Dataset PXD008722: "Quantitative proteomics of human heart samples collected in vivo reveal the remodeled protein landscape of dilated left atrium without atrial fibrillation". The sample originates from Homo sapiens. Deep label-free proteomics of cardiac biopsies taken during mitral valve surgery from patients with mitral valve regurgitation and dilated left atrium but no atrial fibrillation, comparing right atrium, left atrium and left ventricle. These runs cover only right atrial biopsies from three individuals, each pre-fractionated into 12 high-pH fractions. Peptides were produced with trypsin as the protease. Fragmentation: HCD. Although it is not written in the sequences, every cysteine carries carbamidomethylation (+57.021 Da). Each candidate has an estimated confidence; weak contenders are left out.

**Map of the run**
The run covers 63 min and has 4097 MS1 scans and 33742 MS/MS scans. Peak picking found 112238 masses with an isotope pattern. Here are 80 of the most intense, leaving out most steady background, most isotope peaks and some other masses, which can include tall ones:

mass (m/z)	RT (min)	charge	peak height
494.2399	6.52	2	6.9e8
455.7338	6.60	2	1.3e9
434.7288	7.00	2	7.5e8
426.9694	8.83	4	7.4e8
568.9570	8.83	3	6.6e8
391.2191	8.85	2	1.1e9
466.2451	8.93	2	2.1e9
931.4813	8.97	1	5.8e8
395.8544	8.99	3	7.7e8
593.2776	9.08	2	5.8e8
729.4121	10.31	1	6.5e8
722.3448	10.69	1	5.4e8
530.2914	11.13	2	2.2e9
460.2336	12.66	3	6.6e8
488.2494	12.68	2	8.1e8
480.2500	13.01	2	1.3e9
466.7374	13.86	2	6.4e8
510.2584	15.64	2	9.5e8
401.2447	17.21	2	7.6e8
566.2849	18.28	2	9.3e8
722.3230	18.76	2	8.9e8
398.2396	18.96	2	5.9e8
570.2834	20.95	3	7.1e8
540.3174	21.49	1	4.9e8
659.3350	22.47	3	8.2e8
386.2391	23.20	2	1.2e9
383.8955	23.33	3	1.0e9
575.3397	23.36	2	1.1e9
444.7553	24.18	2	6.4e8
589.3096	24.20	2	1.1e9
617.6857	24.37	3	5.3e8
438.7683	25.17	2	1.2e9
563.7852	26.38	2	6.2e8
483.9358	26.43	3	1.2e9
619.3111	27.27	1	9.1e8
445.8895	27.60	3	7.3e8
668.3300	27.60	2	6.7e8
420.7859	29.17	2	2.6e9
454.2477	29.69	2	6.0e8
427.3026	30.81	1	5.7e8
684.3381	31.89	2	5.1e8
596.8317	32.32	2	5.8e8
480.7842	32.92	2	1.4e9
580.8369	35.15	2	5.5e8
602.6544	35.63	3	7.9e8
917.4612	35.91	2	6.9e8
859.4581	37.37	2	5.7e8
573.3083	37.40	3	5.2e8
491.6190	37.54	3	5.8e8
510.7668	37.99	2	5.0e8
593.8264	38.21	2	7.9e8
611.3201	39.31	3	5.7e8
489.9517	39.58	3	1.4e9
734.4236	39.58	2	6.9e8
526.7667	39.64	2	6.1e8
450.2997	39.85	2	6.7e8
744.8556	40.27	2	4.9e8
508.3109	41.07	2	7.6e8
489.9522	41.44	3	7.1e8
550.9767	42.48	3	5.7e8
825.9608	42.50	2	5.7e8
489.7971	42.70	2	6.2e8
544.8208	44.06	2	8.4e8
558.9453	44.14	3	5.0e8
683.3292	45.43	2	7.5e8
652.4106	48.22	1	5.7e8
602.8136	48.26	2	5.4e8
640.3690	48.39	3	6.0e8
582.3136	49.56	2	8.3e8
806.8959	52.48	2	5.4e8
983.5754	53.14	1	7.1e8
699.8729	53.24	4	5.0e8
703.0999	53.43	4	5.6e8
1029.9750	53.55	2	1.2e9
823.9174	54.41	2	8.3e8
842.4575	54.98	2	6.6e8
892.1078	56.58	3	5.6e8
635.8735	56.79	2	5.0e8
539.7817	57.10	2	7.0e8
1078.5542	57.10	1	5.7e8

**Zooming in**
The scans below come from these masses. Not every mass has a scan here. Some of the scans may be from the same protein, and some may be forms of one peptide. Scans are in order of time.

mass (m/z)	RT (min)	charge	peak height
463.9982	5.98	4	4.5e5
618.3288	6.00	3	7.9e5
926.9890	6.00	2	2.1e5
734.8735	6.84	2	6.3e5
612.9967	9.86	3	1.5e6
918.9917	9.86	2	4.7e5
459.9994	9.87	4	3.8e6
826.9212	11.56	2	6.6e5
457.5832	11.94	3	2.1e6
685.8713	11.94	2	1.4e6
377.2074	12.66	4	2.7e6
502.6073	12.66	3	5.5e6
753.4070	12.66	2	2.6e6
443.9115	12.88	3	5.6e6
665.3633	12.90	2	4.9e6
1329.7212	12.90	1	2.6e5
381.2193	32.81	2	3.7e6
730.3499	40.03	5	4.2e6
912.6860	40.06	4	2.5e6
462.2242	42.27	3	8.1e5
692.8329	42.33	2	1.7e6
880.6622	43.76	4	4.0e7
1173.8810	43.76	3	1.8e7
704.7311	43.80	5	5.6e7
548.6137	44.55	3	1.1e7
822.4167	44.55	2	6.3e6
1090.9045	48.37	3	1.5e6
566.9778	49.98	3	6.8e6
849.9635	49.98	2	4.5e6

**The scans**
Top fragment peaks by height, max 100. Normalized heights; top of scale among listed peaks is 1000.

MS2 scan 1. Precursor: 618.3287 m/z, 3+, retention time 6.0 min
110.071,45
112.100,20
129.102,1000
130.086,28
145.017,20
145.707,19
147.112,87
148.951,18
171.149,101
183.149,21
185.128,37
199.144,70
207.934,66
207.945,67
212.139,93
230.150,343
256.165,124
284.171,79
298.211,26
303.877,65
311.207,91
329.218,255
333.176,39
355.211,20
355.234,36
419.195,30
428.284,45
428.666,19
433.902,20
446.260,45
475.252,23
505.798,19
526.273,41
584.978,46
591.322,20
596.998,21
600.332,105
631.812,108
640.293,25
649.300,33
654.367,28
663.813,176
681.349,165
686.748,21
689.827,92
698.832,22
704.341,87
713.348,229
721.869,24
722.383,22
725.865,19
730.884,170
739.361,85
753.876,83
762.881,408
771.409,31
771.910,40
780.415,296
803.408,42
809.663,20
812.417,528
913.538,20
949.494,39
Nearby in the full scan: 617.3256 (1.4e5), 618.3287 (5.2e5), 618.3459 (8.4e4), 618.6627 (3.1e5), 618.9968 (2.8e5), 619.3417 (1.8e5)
Assignments:
147.11  y1 +K
284.17  y2 +H
355.21  y3 +A
526.27  y5 +GN
654.37  y6 +K
949.49  y9 +HSA
475.25  y9^2
663.81  y12^2 +TM(ox)E
713.35  y13^2 +V
762.88  y14^2 +V
812.42  y15^2 +V
230.15  b2 +TK
329.22  b3 +V
428.28  b4 +V
129.10  y1-H2O
130.09  y1-NH3
631.81  y12-CH4SO^2
681.35  y13-CH4SO^2
704.34  y13-H2O^2
730.88  y14-CH4SO^2
753.88  y14-H2O^2
780.42  y15-CH4SO^2
803.41  y15-H2O^2
212.14  b2-H2O
311.21  b3-H2O
597.00  p-CH4SO^3
171.15  int(VV-CO)
199.14  int(VV)
298.21  int(VVV)
110.07  imm. H
Ranked matches:
1. TKVVVTM(ox)EHSAKGNAHK | confident

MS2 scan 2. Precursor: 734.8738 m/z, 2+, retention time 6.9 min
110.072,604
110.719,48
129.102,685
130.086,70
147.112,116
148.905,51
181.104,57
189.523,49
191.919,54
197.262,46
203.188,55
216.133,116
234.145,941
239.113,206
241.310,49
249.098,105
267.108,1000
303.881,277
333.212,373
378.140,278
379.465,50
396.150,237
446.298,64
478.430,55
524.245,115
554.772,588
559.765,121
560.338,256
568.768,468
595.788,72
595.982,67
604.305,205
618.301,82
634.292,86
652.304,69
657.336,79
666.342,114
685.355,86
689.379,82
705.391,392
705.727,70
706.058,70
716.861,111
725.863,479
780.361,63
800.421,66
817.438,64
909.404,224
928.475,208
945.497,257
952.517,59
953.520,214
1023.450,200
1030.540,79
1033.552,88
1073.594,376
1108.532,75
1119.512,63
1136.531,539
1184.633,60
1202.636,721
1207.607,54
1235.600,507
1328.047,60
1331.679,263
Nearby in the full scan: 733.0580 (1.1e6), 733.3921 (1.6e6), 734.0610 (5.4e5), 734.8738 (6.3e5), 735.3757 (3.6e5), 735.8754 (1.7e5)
Assignments:
147.11  y1 +K
234.15  y2 +S
333.21  y3 +V
446.30  y4 +I
560.34  y6 +GG
689.38  y7 +E
817.44  y8 +Q
945.50  y9 +Q
1073.59  y10 +K
1202.64  y11 +E
1331.68  y12 +E
666.34  y12^2
267.11  b2 +HE
396.15  b3 +E
524.25  b4 +K
652.30  b5 +Q
780.36  b6 +Q
909.40  b7 +E
1023.45  b9 +GG
1136.53  b10 +I
568.77  b10^2
1235.60  b11 +V
618.30  b11^2
129.10  y1-H2O
130.09  y1-NH3
216.13  y2-H2O
928.48  y9-NH3
1184.63  y11-H2O
657.34  y12-H2O^2
249.10  b2-H2O
378.14  b3-H2O
634.29  b5-H2O
1119.51  b10-NH3
559.77  b10-H2O^2
239.11  a2
1108.53  a10
1207.61  a11
725.86  p-H2O^2
110.07  imm. H
Ranked matches:
1. HEEKQQEGGIVSK | confident

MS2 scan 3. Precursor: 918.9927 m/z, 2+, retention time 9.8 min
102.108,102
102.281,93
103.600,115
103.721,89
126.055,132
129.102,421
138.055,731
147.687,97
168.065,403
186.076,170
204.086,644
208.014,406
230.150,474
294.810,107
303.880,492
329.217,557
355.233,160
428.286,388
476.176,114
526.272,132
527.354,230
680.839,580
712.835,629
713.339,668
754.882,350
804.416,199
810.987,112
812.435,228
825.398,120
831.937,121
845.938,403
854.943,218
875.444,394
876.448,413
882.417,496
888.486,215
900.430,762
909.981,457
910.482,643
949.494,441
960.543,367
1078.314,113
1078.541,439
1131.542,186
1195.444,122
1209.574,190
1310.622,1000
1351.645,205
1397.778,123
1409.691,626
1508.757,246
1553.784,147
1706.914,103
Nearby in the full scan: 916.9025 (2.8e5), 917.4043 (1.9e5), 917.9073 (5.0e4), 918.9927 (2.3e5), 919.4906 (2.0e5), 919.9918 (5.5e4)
Against scan 1, this peptide measures about 15.99 Da lighter. Shared peaks include that scan's b2, b3, b4, y5 and y9. Moved by the same mass, divided by the ion's charge: that scan's y14^2 to 754.88, y15^2 to 804.42.
Assignments:
526.27  y5
812.44  y8 +SAK
949.49  y9 +H
1078.54  y10 +E
1209.57  y11 +M
1310.62  y12 +T
1409.69  y13 +V
1508.76  y14 +V
754.88  y14^2
804.42  y15^2 +V
230.15  b2 +TK
329.22  b3 +V
428.29  b4 +V
527.35  b5 +V
888.49  b8 +TME
845.94  b16^2
129.10  y1-H2O
909.98  p-H2O^2
910.48  p-NH3^2
Ranked matches:
1. TKVVVTMEHSAKGNAHK | confident

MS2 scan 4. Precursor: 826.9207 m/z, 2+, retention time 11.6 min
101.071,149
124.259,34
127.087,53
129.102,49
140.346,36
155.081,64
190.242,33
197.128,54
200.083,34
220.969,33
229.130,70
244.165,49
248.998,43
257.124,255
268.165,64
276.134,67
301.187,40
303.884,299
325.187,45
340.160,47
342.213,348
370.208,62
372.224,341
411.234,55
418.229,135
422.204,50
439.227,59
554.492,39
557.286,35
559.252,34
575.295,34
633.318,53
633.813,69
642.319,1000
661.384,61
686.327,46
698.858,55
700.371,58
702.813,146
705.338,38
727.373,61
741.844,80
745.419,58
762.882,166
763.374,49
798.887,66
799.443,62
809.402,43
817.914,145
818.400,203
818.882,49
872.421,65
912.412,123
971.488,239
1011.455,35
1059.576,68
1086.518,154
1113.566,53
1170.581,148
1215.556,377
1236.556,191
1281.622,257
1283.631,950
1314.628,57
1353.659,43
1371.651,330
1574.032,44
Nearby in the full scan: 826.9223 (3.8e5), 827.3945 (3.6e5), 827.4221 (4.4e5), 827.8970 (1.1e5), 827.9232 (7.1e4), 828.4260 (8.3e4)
Assignments: none made
Ranked matches: none found
A peptide near this m/z would explain some peaks: GPQGVEDGDRPQPSSK (2+), giving b2 155.08, b4 340.16, y4 418.23, b5 439.23, y7 799.44, y9 971.49, b10 1011.46, y10 1086.52, y11 1215.56, b12 1236.56, y12 1314.63, y13 1371.65

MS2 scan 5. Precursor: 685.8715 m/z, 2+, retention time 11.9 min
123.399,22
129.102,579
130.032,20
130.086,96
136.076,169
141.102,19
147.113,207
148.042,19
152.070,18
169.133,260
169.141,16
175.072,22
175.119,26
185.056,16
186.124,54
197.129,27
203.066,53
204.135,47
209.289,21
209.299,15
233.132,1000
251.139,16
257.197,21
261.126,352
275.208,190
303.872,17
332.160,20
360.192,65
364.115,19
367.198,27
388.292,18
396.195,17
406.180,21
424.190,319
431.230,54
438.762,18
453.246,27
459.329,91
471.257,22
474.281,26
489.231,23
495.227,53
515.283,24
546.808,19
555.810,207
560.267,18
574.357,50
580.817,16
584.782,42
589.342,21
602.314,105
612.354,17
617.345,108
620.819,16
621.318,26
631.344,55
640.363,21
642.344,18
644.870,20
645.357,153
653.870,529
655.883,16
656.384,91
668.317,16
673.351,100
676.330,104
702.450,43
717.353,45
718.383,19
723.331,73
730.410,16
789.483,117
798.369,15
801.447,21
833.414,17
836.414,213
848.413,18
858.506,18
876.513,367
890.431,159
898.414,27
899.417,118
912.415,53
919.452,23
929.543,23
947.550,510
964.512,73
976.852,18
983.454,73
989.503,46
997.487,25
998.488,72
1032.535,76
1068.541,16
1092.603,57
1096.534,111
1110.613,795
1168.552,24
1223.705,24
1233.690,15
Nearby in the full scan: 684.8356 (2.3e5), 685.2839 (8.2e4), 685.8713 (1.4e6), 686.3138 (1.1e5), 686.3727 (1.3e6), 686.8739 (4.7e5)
Assignments:
147.11  y1 +K
275.21  y2 +K
388.29  y3 +I
459.33  y4 +A
574.36  y5 +D
702.45  y6 +K
789.48  y7 +S
876.51  y8 +S
438.76  y8^2
947.55  y9 +A
474.28  y9^2
1110.61  y10 +Y
555.81  y10^2
1223.71  y11 +I
612.35  y11^2
261.13  b2 +M(ox)I
424.19  b3 +Y
495.23  b4 +A
912.42  b8
983.45  b9 +A
1096.53  b10 +I
129.10  y1-H2O
130.09  y1-NH3
257.20  y2-H2O
858.51  y8-H2O
929.54  y9-H2O
1092.60  y10-H2O
546.81  y10-H2O^2
197.13  b2-CH4SO
360.19  b3-CH4SO
406.18  b3-H2O
431.23  b4-CH4SO
848.41  b8-CH4SO
919.45  b9-CH4SO
1032.54  b10-CH4SO
233.13  a2
396.20  a3
1068.54  a10
653.87  p-CH4SO^2
175.07  int(SS)
136.08  imm. Y
Ranked matches:
1. M(ox)IYASSKDAIKK | confident

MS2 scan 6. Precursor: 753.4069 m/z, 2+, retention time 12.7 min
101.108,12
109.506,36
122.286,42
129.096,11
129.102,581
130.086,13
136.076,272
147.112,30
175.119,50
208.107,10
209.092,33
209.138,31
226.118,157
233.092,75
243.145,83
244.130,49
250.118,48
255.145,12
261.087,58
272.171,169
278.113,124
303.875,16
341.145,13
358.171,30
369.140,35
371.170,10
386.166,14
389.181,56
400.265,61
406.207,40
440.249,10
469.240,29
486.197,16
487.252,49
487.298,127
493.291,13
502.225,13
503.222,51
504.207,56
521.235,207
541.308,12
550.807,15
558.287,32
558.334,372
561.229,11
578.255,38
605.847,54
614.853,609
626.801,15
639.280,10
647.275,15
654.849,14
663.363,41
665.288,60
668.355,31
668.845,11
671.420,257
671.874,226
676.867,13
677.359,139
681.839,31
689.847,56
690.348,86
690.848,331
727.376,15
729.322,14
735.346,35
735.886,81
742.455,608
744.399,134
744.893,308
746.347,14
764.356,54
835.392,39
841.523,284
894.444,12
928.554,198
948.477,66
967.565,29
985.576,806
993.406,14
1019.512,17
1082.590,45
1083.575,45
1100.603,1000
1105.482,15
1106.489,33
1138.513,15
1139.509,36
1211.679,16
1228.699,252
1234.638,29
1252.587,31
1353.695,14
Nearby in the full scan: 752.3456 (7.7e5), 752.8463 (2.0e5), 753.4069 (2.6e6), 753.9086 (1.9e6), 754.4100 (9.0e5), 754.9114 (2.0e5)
Assignments:
175.12  y1 +R
272.17  y2 +P
400.27  y3 +K
487.30  y4 +S
558.33  y5 +A
671.42  y6 +I
742.46  y7 +A
841.52  y8 +V
928.55  y9 +S
985.58  y10 +G
493.29  y10^2
1100.60  y11 +D
550.81  y11^2
1228.70  y12 +K
614.85  y12^2
671.87  y13^2 +N
278.11  b2 +YN
406.21  b3 +K
521.24  b4 +D
578.26  b5 +G
665.29  b6 +S
764.36  b7 +V
835.39  b8 +A
948.48  b9 +I
1019.51  b10 +A
1234.64  b12 +SK
255.15  y2-NH3
541.31  y5-NH3
967.57  y10-H2O
1082.59  y11-H2O
1083.58  y11-NH3
1211.68  y12-NH3
605.85  y12-H2O^2
663.36  y13-NH3^2
261.09  b2-NH3
389.18  b3-NH3
503.22  b4-H2O
504.21  b4-NH3
561.23  b5-NH3
647.28  b6-H2O
746.35  b7-H2O
250.12  a2
744.40  p-H2O^2
744.89  p-NH3^2
243.15  int(NK)
244.13  int(KD)
358.17  int(NKD)
101.11  imm. K
136.08  imm. Y
Ranked matches:
1. YNKDGSVAIASKPR | confident

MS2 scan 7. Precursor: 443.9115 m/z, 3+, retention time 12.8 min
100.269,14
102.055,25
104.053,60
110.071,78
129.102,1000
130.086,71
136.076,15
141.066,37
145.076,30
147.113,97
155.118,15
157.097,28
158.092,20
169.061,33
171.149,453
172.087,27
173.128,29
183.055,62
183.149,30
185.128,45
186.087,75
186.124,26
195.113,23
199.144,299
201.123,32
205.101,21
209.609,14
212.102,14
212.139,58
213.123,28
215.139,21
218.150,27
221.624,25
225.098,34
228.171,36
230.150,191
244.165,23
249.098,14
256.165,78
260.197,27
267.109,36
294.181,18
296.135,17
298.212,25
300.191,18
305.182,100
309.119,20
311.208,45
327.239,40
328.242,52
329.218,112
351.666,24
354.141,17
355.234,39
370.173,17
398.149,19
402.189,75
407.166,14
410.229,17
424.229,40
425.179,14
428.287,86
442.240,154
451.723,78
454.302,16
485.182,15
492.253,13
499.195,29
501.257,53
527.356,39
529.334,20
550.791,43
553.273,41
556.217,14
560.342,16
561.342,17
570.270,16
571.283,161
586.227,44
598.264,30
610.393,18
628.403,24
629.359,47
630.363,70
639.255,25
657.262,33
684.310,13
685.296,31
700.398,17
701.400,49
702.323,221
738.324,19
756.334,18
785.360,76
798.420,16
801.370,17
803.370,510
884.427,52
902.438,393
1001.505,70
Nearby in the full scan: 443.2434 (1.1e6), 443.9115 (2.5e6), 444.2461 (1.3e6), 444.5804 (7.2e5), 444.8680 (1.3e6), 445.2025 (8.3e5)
Against scan 3, this peptide measures about 507.26 Da lighter. Recurring here: that scan's b2, b3, b4 and b5. Shifted by that mass: scan 3's y8 to 305.18 (y3 here), y9 to 442.24 (y4 here), y10 to 571.28 (y5 here), y11 to 702.32 (y6 here), y12 to 803.37 (y7 here).
Assignments:
147.11  y1 +K
218.15  y2 +A
305.18  y3 +S
442.24  y4 +H
221.62  y4^2
571.28  y5 +E
702.32  y6 +M
351.67  y6^2
803.37  y7 +T
402.19  y7^2
902.44  y8 +V
451.72  y8^2
1001.51  y9 +V
501.26  y9^2
550.79  y10^2 +V
410.23  y11^3 +K
230.15  b2 +TK
329.22  b3 +V
428.29  b4 +V
527.36  b5 +V
628.40  b6 +T
129.10  y1-H2O
130.09  y1-NH3
201.12  y2-NH3
424.23  y4-H2O
553.27  y5-H2O
684.31  y6-H2O
685.30  y6-NH3
785.36  y7-H2O
884.43  y8-H2O
492.25  y9-H2O^2
212.14  b2-H2O
213.12  b2-NH3
311.21  b3-H2O
610.39  b6-H2O
171.15  int(VV-CO)
199.14  int(VV)
225.10  int(HS)
228.17  int(KV)
249.10  int(EH-H2O)
267.11  int(EH)
296.14  int(HSA)
298.21  int(VVV)
300.19  int(VVT)
327.24  int(KVV)
354.14  int(EHS)
398.15  int(MEH)
425.18  int(EHSA)
485.18  int(MEHS)
499.20  int(TMEH)
102.06  imm. E
104.05  imm. M
110.07  imm. H
Ranked matches:
1. TKVVVTMEHSAK | confident

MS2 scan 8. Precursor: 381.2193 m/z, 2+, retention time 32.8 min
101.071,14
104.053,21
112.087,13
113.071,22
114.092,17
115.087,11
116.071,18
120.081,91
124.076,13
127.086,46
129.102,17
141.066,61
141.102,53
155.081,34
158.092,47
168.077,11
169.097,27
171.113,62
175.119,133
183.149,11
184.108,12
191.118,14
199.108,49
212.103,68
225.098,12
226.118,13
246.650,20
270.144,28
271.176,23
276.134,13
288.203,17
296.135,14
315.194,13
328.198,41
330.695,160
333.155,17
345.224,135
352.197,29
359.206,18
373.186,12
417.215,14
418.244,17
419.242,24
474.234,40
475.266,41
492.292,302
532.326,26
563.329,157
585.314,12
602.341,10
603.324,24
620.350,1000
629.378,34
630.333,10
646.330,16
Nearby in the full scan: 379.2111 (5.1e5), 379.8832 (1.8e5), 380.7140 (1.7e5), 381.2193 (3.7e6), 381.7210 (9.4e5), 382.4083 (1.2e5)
Assignments:
492.29  y4
246.65  y4^2
563.33  y5 +A
330.70  y6^2 +P
199.11  b2 +TP
270.14  b3 +A
630.33  b6 +RFG
114.09  y1-H2O
475.27  y4-NH3
171.11  a2
602.34  a6
112.09  imm. R-NH3
120.08  imm. F
Ranked matches:
1. TPARFGL | unlikely
2. TPAFRGL | unlikely

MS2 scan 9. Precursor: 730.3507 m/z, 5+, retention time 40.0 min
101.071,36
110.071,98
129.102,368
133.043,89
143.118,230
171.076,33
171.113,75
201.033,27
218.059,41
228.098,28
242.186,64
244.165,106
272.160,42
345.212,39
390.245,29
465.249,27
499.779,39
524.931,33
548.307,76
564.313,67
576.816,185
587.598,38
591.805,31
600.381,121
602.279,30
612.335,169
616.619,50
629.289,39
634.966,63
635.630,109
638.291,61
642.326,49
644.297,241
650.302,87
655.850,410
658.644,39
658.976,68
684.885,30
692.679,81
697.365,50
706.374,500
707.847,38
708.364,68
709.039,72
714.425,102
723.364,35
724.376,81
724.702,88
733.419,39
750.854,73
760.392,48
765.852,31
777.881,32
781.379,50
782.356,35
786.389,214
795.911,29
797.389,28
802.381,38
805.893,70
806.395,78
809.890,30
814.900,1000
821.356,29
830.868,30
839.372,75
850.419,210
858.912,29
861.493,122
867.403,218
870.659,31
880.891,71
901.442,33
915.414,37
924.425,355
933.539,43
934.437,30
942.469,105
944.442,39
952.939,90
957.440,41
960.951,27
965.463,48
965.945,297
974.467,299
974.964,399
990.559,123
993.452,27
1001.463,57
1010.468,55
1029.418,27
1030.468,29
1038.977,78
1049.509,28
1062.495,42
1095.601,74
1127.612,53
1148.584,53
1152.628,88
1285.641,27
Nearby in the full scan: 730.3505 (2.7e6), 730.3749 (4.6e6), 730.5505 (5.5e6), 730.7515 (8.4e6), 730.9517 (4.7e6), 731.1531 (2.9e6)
Assignments:
390.25  y3 +SRK
600.38  y5 +PL
714.43  y6 +N
861.49  y7 +F
499.78  y8^2 +H
1095.60  y9 +P
548.31  y9^2
1152.63  y10 +G
576.82  y10^2
612.34  y11^2 +A
655.85  y12^2 +S
706.37  y13^2 +T
786.39  y14^2 +C
814.90  y15^2 +G
850.42  y16^2 +A
171.11  b2 +GL
272.16  b3 +T
708.36  b7
1049.51  b10 +GFH
1148.58  b11 +V
1285.64  b12 +H
707.85  b13^2 +E
781.38  b14^2 +F
809.89  b15^2 +G
867.40  b16^2 +D
924.43  b17^2 +N
616.62  b17^3
650.30  b18^3 +T
1010.47  b19^2 +A
1038.98  b20^2 +G
129.10  y1-H2O
697.37  y13-H2O^2
777.88  y14-NH3^2
805.89  y15-H2O^2
915.41  b17-H2O^2
965.95  b18-H2O^2
1001.46  b19-H2O^2
1030.47  b20-NH3^2
143.12  a2
244.17  a3
218.06  int(GC)
110.07  imm. H
133.04  imm. C(cam)
806.40  y15-H2O^2 isotope
Ranked matches:
1. GLTEGLHGFHVHEFGDNTAGCTSAGPHFNPLSRK | confident
Probably co-isolated: LKGEM(ox)MDLQHGSLFLQTPK (3+), giving b2 242.19, y3 345.21, y6 733.42, b7 821.36, y8 933.54, b8 934.44, y9 990.56, b9 1062.50, y10 1127.61

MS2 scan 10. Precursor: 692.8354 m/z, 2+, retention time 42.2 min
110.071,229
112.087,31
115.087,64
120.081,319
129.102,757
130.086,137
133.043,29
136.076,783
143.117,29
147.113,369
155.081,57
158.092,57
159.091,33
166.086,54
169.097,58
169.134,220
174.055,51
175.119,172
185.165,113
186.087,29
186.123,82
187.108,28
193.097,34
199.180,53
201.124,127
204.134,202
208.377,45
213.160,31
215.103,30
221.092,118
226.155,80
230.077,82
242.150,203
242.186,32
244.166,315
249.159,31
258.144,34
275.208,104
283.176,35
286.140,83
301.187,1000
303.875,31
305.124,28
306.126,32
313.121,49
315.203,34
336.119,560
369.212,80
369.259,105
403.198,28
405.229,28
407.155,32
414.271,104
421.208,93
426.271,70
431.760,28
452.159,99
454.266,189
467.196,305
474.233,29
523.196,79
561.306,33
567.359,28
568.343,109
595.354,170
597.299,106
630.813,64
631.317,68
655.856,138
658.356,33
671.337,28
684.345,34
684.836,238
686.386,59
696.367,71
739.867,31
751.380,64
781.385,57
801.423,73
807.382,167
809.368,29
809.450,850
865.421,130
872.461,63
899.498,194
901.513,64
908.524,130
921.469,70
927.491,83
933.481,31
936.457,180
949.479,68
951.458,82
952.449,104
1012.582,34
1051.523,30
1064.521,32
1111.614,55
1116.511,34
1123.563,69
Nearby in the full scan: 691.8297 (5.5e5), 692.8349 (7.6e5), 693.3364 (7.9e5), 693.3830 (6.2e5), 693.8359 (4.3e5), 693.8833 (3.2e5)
Assignments:
147.11  y1 +K
204.13  y2 +G
301.19  y3 +P
414.27  y4 +I
561.31  y5 +M(ox)
751.38  y6 +W(kyn)
865.42  y7 +N
936.46  y8 +A
221.09  b2 +YG
336.12  b3 +D
129.10  y1-H2O
130.09  y1-NH3
186.12  y2-H2O
187.11  y2-NH3
283.18  y3-H2O
801.42  y7-CH4SO
872.46  y8-CH4SO
193.10  a2
286.14  int(GDL)
452.16  int(NW(kyn)M(ox))
523.20  int(ANW(kyn)M(ox))
136.08  imm. Y
159.09  imm. W
Ranked matches:
1. YGDLANW(kyn)M(ox)IPGK | probable

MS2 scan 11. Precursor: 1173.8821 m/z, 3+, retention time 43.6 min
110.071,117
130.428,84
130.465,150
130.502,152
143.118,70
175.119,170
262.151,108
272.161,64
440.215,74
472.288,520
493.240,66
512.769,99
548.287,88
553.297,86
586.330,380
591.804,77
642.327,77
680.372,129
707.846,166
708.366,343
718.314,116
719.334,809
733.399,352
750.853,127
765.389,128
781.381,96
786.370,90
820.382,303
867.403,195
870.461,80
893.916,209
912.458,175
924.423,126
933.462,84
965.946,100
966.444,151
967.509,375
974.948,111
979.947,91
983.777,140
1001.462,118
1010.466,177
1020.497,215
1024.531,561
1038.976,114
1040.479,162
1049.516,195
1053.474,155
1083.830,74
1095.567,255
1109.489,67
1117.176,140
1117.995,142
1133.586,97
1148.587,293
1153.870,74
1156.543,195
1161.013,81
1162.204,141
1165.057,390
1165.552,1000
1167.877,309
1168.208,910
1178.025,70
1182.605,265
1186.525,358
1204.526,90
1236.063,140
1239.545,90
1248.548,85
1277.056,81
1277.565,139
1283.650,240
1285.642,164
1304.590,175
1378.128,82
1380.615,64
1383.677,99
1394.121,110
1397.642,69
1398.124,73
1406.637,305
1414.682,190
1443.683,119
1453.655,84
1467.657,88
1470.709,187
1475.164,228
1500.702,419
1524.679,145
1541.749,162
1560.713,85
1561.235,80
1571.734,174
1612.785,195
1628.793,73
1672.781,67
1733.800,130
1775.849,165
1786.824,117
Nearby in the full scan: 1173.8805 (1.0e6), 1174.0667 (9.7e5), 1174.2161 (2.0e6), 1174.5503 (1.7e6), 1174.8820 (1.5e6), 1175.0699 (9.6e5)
Relative to scan 9, this peptide measures about 128.09 Da lighter. Shared peaks include that scan's b11, b12, b13^2, b14^2, b16^2, b17^2, b19^2 and b20^2. Moved by the same mass: scan 9's y3 to 262.15 (y2 here), y5 to 472.29 (y4 here), y6 to 586.33 (y5 here), y7 to 733.40 (y6 here), y9 to 967.51 (y8 here).
Assignments:
175.12  y1 +R
262.15  y2 +S
472.29  y4 +PL
586.33  y5 +N
733.40  y6 +F
870.46  y7 +H
967.51  y8 +P
1024.53  y9 +G
512.77  y9^2
1095.57  y10 +A
548.29  y10^2
1182.61  y11 +S
591.80  y11^2
1283.65  y12 +T
642.33  y12^2
1443.68  y13 +C
1500.70  y14 +G
750.85  y14^2
1571.73  y15 +A
786.37  y15^2
1672.78  y16 +T
1786.82  y17 +N
893.92  y17^2
979.95  y19^2 +GD
1053.47  y20^2 +F
1118.00  y21^2 +E
1186.53  y22^2 +H
1236.06  y23^2 +V
1304.59  y24^2 +H
1378.13  y25^2 +F
1406.64  y26^2 +G
1475.16  y27^2 +H
1117.18  y31^3
272.16  b3 +GLT
708.37  b7
765.39  b8 +G
912.46  b9 +F
1049.52  b10 +H
1148.59  b11 +V
1285.64  b12 +H
1414.68  b13 +E
707.85  b13^2
781.38  b14^2 +F
1733.80  b16 +GD
867.40  b16^2
924.42  b17^2 +N
974.95  b18^2 +T
1010.47  b19^2 +A
1038.98  b20^2 +G
1248.55  b24^2
1277.06  b25^2 +G
1394.12  b27^2 +PH
1467.66  b28^2 +F
1524.68  b29^2 +N
1109.49  y21-NH3^2
1398.12  y26-NH3^2
440.22  b5-H2O
553.30  b6-H2O
965.95  b18-H2O^2
966.44  b18-NH3^2
1001.46  b19-H2O^2
1161.01  b22-NH3^2
1204.53  b23-NH3^2
1239.55  b24-H2O^2
143.12  a2
680.37  a7
1167.88  p-H2O^3
1168.21  p-NH3^3
110.07  imm. H
1277.57  b25^2 isotope
Ranked matches:
1. GLTEGLHGFHVHEFGDNTAGCTSAGPHFNPLSR | confident

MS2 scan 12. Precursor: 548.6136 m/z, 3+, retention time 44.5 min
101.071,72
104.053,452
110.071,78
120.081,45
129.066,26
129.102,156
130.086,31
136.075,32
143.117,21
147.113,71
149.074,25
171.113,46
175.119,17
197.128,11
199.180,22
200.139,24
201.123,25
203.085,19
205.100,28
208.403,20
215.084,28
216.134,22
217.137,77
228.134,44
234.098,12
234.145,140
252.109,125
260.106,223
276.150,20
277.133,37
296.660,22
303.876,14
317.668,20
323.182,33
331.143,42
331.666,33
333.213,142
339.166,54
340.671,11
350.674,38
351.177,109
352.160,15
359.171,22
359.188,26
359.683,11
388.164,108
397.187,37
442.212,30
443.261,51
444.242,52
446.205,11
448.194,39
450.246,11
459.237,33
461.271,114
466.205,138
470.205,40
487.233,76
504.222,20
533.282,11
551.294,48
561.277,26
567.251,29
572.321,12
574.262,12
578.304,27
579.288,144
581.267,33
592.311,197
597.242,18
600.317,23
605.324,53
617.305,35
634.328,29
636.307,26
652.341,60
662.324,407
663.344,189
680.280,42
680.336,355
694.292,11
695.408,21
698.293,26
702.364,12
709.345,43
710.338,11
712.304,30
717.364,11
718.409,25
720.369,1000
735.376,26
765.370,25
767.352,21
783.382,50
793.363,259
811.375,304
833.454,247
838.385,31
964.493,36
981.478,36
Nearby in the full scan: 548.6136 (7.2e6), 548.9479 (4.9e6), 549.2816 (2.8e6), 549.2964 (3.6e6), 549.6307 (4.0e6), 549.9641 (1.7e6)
Assignments:
147.11  y1 +K
234.15  y2 +S
333.21  y3 +V
461.27  y4 +Q
592.31  y5 +M
296.66  y5^2
663.34  y6 +A
720.37  y7 +G
833.45  y8 +L
964.49  y9 +M
252.11  b3 +GGH
351.18  b4 +V
466.21  b5 +D
579.29  b6 +L
680.34  b7 +T
340.67  b7^2
811.38  b8 +M
981.48  b10 +LG
129.10  y1-H2O
130.09  y1-NH3
216.13  y2-H2O
443.26  y4-H2O
444.24  y4-NH3
702.36  y7-H2O
234.10  b3-H2O
448.19  b5-H2O
561.28  b6-H2O
662.32  b7-H2O
331.67  b7-H2O^2
793.36  b8-H2O
397.19  b8-H2O^2
323.18  a4
551.29  a6
652.34  a7
783.38  a8
129.07  int(GA)
143.12  int(LG-CO)
171.11  int(LG)
200.14  int(QV-CO)
203.09  int(AM)
228.13  int(QV)
260.11  int(MQ)
331.14  int(AMQ)
352.16  int(HVD)
359.17  int(MQV)
388.16  int(GAMQ)
446.21  int(MQVS)
101.07  imm. Q
104.05  imm. M
110.07  imm. H
Ranked matches:
1. GGHVDLTMLGAMQVSK | confident
Probably co-isolated: LLKPQDLEMQFQR (3+), giving y1 175.12, y3 450.25, y4 578.30, b6 695.41, y5 709.35, y6 838.39

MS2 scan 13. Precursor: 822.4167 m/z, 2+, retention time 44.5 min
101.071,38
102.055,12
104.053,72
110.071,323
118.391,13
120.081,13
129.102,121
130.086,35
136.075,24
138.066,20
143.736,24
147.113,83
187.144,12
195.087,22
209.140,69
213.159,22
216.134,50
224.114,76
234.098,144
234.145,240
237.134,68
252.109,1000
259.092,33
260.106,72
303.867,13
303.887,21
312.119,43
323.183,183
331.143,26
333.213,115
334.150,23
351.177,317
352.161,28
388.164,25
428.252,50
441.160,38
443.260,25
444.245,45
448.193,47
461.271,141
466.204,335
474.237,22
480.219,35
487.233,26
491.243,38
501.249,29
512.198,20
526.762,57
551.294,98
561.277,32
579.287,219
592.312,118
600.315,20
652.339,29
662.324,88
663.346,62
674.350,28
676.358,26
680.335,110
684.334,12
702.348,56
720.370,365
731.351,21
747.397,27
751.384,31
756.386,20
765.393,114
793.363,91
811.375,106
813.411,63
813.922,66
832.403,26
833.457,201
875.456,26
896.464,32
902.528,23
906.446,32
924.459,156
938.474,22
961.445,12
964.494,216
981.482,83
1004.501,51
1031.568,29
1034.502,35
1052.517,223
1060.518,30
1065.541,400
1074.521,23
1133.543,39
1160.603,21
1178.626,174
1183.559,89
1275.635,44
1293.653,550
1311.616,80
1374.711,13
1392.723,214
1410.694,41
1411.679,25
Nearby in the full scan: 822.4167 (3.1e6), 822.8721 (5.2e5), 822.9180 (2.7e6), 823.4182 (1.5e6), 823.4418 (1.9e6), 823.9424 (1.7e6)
Same neutral mass as scan 12, in a different charge state and at about the same time. Shared peaks include scan 12's y2, y3, y4, y5, y6, y7, y8 and y9.
Assignments:
147.11  y1 +K
234.15  y2 +S
333.21  y3 +V
461.27  y4 +Q
592.31  y5 +M
663.35  y6 +A
720.37  y7 +G
833.46  y8 +L
964.49  y9 +M
1065.54  y10 +T
1178.63  y11 +L
1293.65  y12 +D
1392.72  y13 +V
765.39  y14^2 +H
252.11  b3 +GGH
351.18  b4 +V
466.20  b5 +D
579.29  b6 +L
680.34  b7 +T
811.38  b8 +M
924.46  b9 +L
981.48  b10 +G
491.24  b10^2
1052.52  b11 +A
526.76  b11^2
1183.56  b12 +M
1311.62  b13 +Q
1410.69  b14 +V
129.10  y1-H2O
130.09  y1-NH3
216.13  y2-H2O
443.26  y4-H2O
444.25  y4-NH3
474.24  y9-NH3^2
1275.64  y12-H2O
1374.71  y13-H2O
756.39  y14-H2O^2
234.10  b3-H2O
448.19  b5-H2O
561.28  b6-H2O
662.32  b7-H2O
793.36  b8-H2O
906.45  b9-H2O
1034.50  b11-H2O
224.11  a3
323.18  a4
551.29  a6
652.34  a7
896.46  a9
813.41  p-H2O^2
195.09  int(GH)
209.14  int(HV-CO)
237.13  int(HV)
260.11  int(MQ)
331.14  int(AMQ)
352.16  int(HVD)
388.16  int(GAMQ)
101.07  imm. Q
104.05  imm. M
110.07  imm. H
Ranked matches:
1. GGHVDLTMLGAMQVSK | confident

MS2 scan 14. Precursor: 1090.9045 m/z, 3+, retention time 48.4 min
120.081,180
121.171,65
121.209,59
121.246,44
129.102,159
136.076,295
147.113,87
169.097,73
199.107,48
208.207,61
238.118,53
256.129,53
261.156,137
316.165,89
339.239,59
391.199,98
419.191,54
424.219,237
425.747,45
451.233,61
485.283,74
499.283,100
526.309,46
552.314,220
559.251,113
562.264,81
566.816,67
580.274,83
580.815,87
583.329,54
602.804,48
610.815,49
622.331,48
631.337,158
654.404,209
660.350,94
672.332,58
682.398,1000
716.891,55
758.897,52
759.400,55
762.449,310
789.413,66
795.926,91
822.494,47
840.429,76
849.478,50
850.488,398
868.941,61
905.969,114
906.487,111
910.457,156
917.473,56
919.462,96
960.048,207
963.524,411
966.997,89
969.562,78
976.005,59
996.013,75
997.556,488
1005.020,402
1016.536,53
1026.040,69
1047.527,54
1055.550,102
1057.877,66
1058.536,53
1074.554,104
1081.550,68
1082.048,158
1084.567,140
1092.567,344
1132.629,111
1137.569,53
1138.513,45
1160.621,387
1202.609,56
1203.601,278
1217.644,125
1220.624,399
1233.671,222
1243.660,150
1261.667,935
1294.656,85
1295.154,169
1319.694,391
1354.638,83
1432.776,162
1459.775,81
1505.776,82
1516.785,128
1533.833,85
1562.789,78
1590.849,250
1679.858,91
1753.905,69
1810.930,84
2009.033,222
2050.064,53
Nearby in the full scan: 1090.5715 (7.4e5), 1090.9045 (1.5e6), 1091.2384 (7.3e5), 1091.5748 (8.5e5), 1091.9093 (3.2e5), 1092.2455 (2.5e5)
Assignments:
147.11  y1 +K
261.16  y2 +N
424.22  y3 +Y
552.31  y4 +K
762.45  y6 +PI
849.48  y7 +S
963.52  y9 +GG
1092.57  y10 +E
1220.62  y11 +Q
610.82  y11^2
1319.69  y12 +V
660.35  y12^2
1432.78  y13 +L
716.89  y13^2
1533.83  y14 +T
1590.85  y15 +G
795.93  y15^2
1753.91  y16 +Y
1810.93  y17 +G
905.97  y17^2
2009.03  y19 +PT
1005.02  y19^2
1055.55  y20^2 +T
1294.66  y24^2
526.31  b6
583.33  b7 +G
682.40  b8 +V
850.49  b10 +PA
425.75  b10^2
997.56  b11 +F
499.28  b11^2
1160.62  b12 +Y
580.82  b12^2
1261.67  b13 +T
631.34  b13^2
1459.78  b15 +PT
1516.79  b16 +G
758.90  b16^2
1679.86  b17 +Y
840.43  b17^2
868.94  b18^2 +G
919.46  b19^2 +T
976.01  b20^2 +L
2050.06  b21 +V
129.10  y1-H2O
1074.55  y10-H2O
1202.61  y11-H2O
1203.60  y11-NH3
996.01  y19-H2O^2
1243.66  b13-H2O
622.33  b13-H2O^2
910.46  b19-H2O^2
967.00  b20-H2O^2
1016.54  b21-H2O^2
654.40  a8
822.49  a10
969.56  a11
1132.63  a12
1233.67  a13
1084.57  p-H2O^3
169.10  int(PA)
199.11  int(TP)
238.12  int(PTG-H2O)
256.13  int(PTG)
316.17  int(PAF)
339.24  int(PIK)
419.19  int(PTGY)
580.27  int(PAFYT)
120.08  imm. F
136.08  imm. Y
759.40  b16^2 isotope
1295.15  y24^2 isotope
Ranked matches:
1. IRAGGAGVPAFYTPTGYGTLVQEGGSPIKYNK isolated at M+1 | confident

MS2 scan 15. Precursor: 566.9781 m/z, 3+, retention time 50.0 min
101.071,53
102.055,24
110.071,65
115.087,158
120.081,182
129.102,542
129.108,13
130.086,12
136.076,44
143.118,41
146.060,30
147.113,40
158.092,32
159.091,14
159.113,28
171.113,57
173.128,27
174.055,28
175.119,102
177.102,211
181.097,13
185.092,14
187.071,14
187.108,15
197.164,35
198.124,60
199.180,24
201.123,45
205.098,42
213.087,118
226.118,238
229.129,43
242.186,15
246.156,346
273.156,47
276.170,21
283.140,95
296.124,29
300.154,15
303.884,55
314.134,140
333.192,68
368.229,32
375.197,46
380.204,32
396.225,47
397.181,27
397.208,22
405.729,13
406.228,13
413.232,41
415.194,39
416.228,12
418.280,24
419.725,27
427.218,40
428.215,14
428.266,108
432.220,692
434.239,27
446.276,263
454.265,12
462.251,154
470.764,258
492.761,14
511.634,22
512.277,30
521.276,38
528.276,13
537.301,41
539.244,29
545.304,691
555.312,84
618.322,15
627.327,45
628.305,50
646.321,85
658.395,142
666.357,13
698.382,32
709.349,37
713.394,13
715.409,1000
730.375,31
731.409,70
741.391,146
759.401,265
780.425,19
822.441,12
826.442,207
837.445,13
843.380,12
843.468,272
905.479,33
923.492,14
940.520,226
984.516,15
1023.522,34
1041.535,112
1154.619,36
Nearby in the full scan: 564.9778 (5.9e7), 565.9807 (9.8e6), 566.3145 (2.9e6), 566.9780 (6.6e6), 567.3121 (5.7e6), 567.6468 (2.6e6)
Assignments:
175.12  y1 +R
246.16  y2 +A
375.20  y3 +E
432.22  y4 +G
545.30  y5 +L
273.16  y5^2
715.41  y7 +GL
843.47  y8 +Q
940.52  y9 +P
470.76  y9^2
627.33  y12^2 +PDT
205.10  b2 +GF
333.19  b3 +K
446.28  b4 +L
759.40  b7 +PDT
380.20  b7^2
984.52  b9 +PQ
492.76  b9^2
1041.54  b10 +G
521.28  b10^2
1154.62  b11 +L
158.09  y1-NH3
229.13  y2-NH3
415.19  y4-NH3
528.28  y5-NH3
698.38  y7-NH3
826.44  y8-NH3
413.23  y8-H2O^2
923.49  y9-NH3
462.25  y9-NH3^2
618.32  y12-H2O^2
428.27  b4-H2O
741.39  b7-H2O
419.73  b8-H2O^2
1023.52  b10-H2O
177.10  a2
418.28  a4
731.41  a7
143.12  int(GL-CO)
171.11  int(GL)
185.09  int(PD-CO)
187.07  int(GE)
198.12  int(PQ-CO)
213.09  int(PD)
226.12  int(PQ)
242.19  int(KL)
276.17  int(FK)
283.14  int(PQG)
296.12  int(PDT-H2O)
300.15  int(LGE)
314.13  int(PDT)
396.23  int(PQGL)
427.22  int(LPDT)
454.27  int(KLPD)
539.24  int(PDTPQ)
101.07  imm. Q
102.06  imm. E
120.08  imm. F
Ranked matches:
1. GFKLPDTPQGLLGEAR | confident

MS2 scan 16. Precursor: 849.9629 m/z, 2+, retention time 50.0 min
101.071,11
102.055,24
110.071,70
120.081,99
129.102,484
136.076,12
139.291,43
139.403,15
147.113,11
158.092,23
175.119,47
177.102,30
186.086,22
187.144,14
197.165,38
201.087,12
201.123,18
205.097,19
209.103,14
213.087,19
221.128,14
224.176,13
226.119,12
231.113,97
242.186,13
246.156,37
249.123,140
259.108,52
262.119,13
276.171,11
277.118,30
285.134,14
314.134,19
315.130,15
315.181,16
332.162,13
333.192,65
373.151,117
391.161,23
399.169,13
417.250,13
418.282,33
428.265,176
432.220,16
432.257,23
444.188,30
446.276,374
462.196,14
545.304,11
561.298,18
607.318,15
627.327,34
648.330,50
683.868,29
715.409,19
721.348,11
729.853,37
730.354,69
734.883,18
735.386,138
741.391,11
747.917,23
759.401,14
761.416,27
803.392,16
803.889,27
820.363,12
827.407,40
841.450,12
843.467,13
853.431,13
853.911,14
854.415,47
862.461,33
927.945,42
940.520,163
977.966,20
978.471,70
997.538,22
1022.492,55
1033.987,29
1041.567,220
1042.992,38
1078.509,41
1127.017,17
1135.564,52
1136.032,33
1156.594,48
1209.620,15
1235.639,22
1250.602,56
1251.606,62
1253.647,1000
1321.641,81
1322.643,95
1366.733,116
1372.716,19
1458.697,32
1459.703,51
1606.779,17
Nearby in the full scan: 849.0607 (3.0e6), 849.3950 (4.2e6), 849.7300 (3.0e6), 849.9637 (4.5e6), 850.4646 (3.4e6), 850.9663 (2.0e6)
Same neutral mass as scan 15, in a different charge state and at about the same time. The peaks in common include scan 15's y1, y2, y4, y5, y7, y8, y9 and y12^2.
Assignments:
175.12  y1 +R
246.16  y2 +A
432.22  y4 +GE
545.30  y5 +L
715.41  y7 +GL
843.47  y8 +Q
940.52  y9 +P
1041.57  y10 +T
1156.59  y11 +D
1253.65  y12 +P
627.33  y12^2
1366.73  y13 +L
683.87  y13^2
747.92  y14^2 +K
205.10  b2 +GF
333.19  b3 +K
446.28  b4 +L
759.40  b7 +PDT
158.09  y1-NH3
1235.64  y12-H2O
315.18  b3-H2O
428.27  b4-H2O
741.39  b7-H2O
177.10  a2
418.28  a4
841.45  p-NH3^2
186.09  int(QG)
201.09  int(EA)
213.09  int(PD)
226.12  int(PQ)
242.19  int(KL)
276.17  int(FK)
314.13  int(PDT)
101.07  imm. Q
102.06  imm. E
120.08  imm. F
Ranked matches:
1. GFKLPDTPQGLLGEAR | confident

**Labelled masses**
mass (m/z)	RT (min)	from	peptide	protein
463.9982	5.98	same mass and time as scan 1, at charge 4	TKVVVTM(ox)EHSAKGNAHK	OXCT1
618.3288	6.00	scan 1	TKVVVTM(ox)EHSAKGNAHK	OXCT1
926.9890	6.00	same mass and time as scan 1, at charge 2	TKVVVTM(ox)EHSAKGNAHK	OXCT1
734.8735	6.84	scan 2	HEEKQQEGGIVSK	HSPB8
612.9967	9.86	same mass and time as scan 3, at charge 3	TKVVVTMEHSAKGNAHK	OXCT1
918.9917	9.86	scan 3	TKVVVTMEHSAKGNAHK	OXCT1
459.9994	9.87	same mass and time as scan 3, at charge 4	TKVVVTMEHSAKGNAHK	OXCT1
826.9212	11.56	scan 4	unknown	-
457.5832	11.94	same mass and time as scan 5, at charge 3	M(ox)IYASSKDAIKK	DSTN (or a close relative)
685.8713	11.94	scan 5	M(ox)IYASSKDAIKK	DSTN (or a close relative)
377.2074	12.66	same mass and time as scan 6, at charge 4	YNKDGSVAIASKPR	OXCT1
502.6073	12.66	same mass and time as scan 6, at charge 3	YNKDGSVAIASKPR	OXCT1
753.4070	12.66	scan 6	YNKDGSVAIASKPR	OXCT1
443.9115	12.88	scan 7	TKVVVTMEHSAK	OXCT1
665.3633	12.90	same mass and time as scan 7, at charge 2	TKVVVTMEHSAK	OXCT1
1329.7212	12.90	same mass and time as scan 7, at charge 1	TKVVVTMEHSAK	OXCT1
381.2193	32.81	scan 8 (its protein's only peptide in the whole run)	TPARFGL (only a guess)	DHX38, if the peptide is right (rests on one peptide)
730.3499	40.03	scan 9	GLTEGLHGFHVHEFGDNTAGCTSAGPHFNPLSRK	SOD1
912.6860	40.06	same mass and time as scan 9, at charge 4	GLTEGLHGFHVHEFGDNTAGCTSAGPHFNPLSRK	SOD1
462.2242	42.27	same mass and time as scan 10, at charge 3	YGDLANW(kyn)M(ox)IPGK	OXCT1 (or a close relative)
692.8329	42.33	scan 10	YGDLANW(kyn)M(ox)IPGK	OXCT1 (or a close relative)
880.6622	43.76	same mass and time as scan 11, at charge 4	GLTEGLHGFHVHEFGDNTAGCTSAGPHFNPLSR	SOD1
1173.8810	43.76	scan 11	GLTEGLHGFHVHEFGDNTAGCTSAGPHFNPLSR	SOD1
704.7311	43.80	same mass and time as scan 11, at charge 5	GLTEGLHGFHVHEFGDNTAGCTSAGPHFNPLSR	SOD1
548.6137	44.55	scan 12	GGHVDLTMLGAMQVSK	OXCT1
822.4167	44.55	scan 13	GGHVDLTMLGAMQVSK	OXCT1
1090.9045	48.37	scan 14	IRAGGAGVPAFYTPTGYGTLVQEGGSPIKYNK isolated at M+1	OXCT1
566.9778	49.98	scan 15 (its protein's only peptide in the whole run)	GFKLPDTPQGLLGEAR	ENG (rests on one peptide)
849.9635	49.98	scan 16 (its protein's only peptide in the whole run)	GFKLPDTPQGLLGEAR	ENG (rests on one peptide)

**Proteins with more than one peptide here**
- Scans 1, 3, 6, 7, 10, 12, 13 and 14: 6 peptides of Succinyl-CoA:3-ketoacid coenzyme A transferase 1, mitochondrial (OXCT1, P55809). These scans cover residues 145-187, 391-418 and 435-451 of its 520 residues. 1 of the peptides could also come from a close relative.
- Scans 9 and 11: 2 peptides of Superoxide dismutase [Cu-Zn] (SOD1, P00441). These scans cover residues 38-71 of its 154 residues.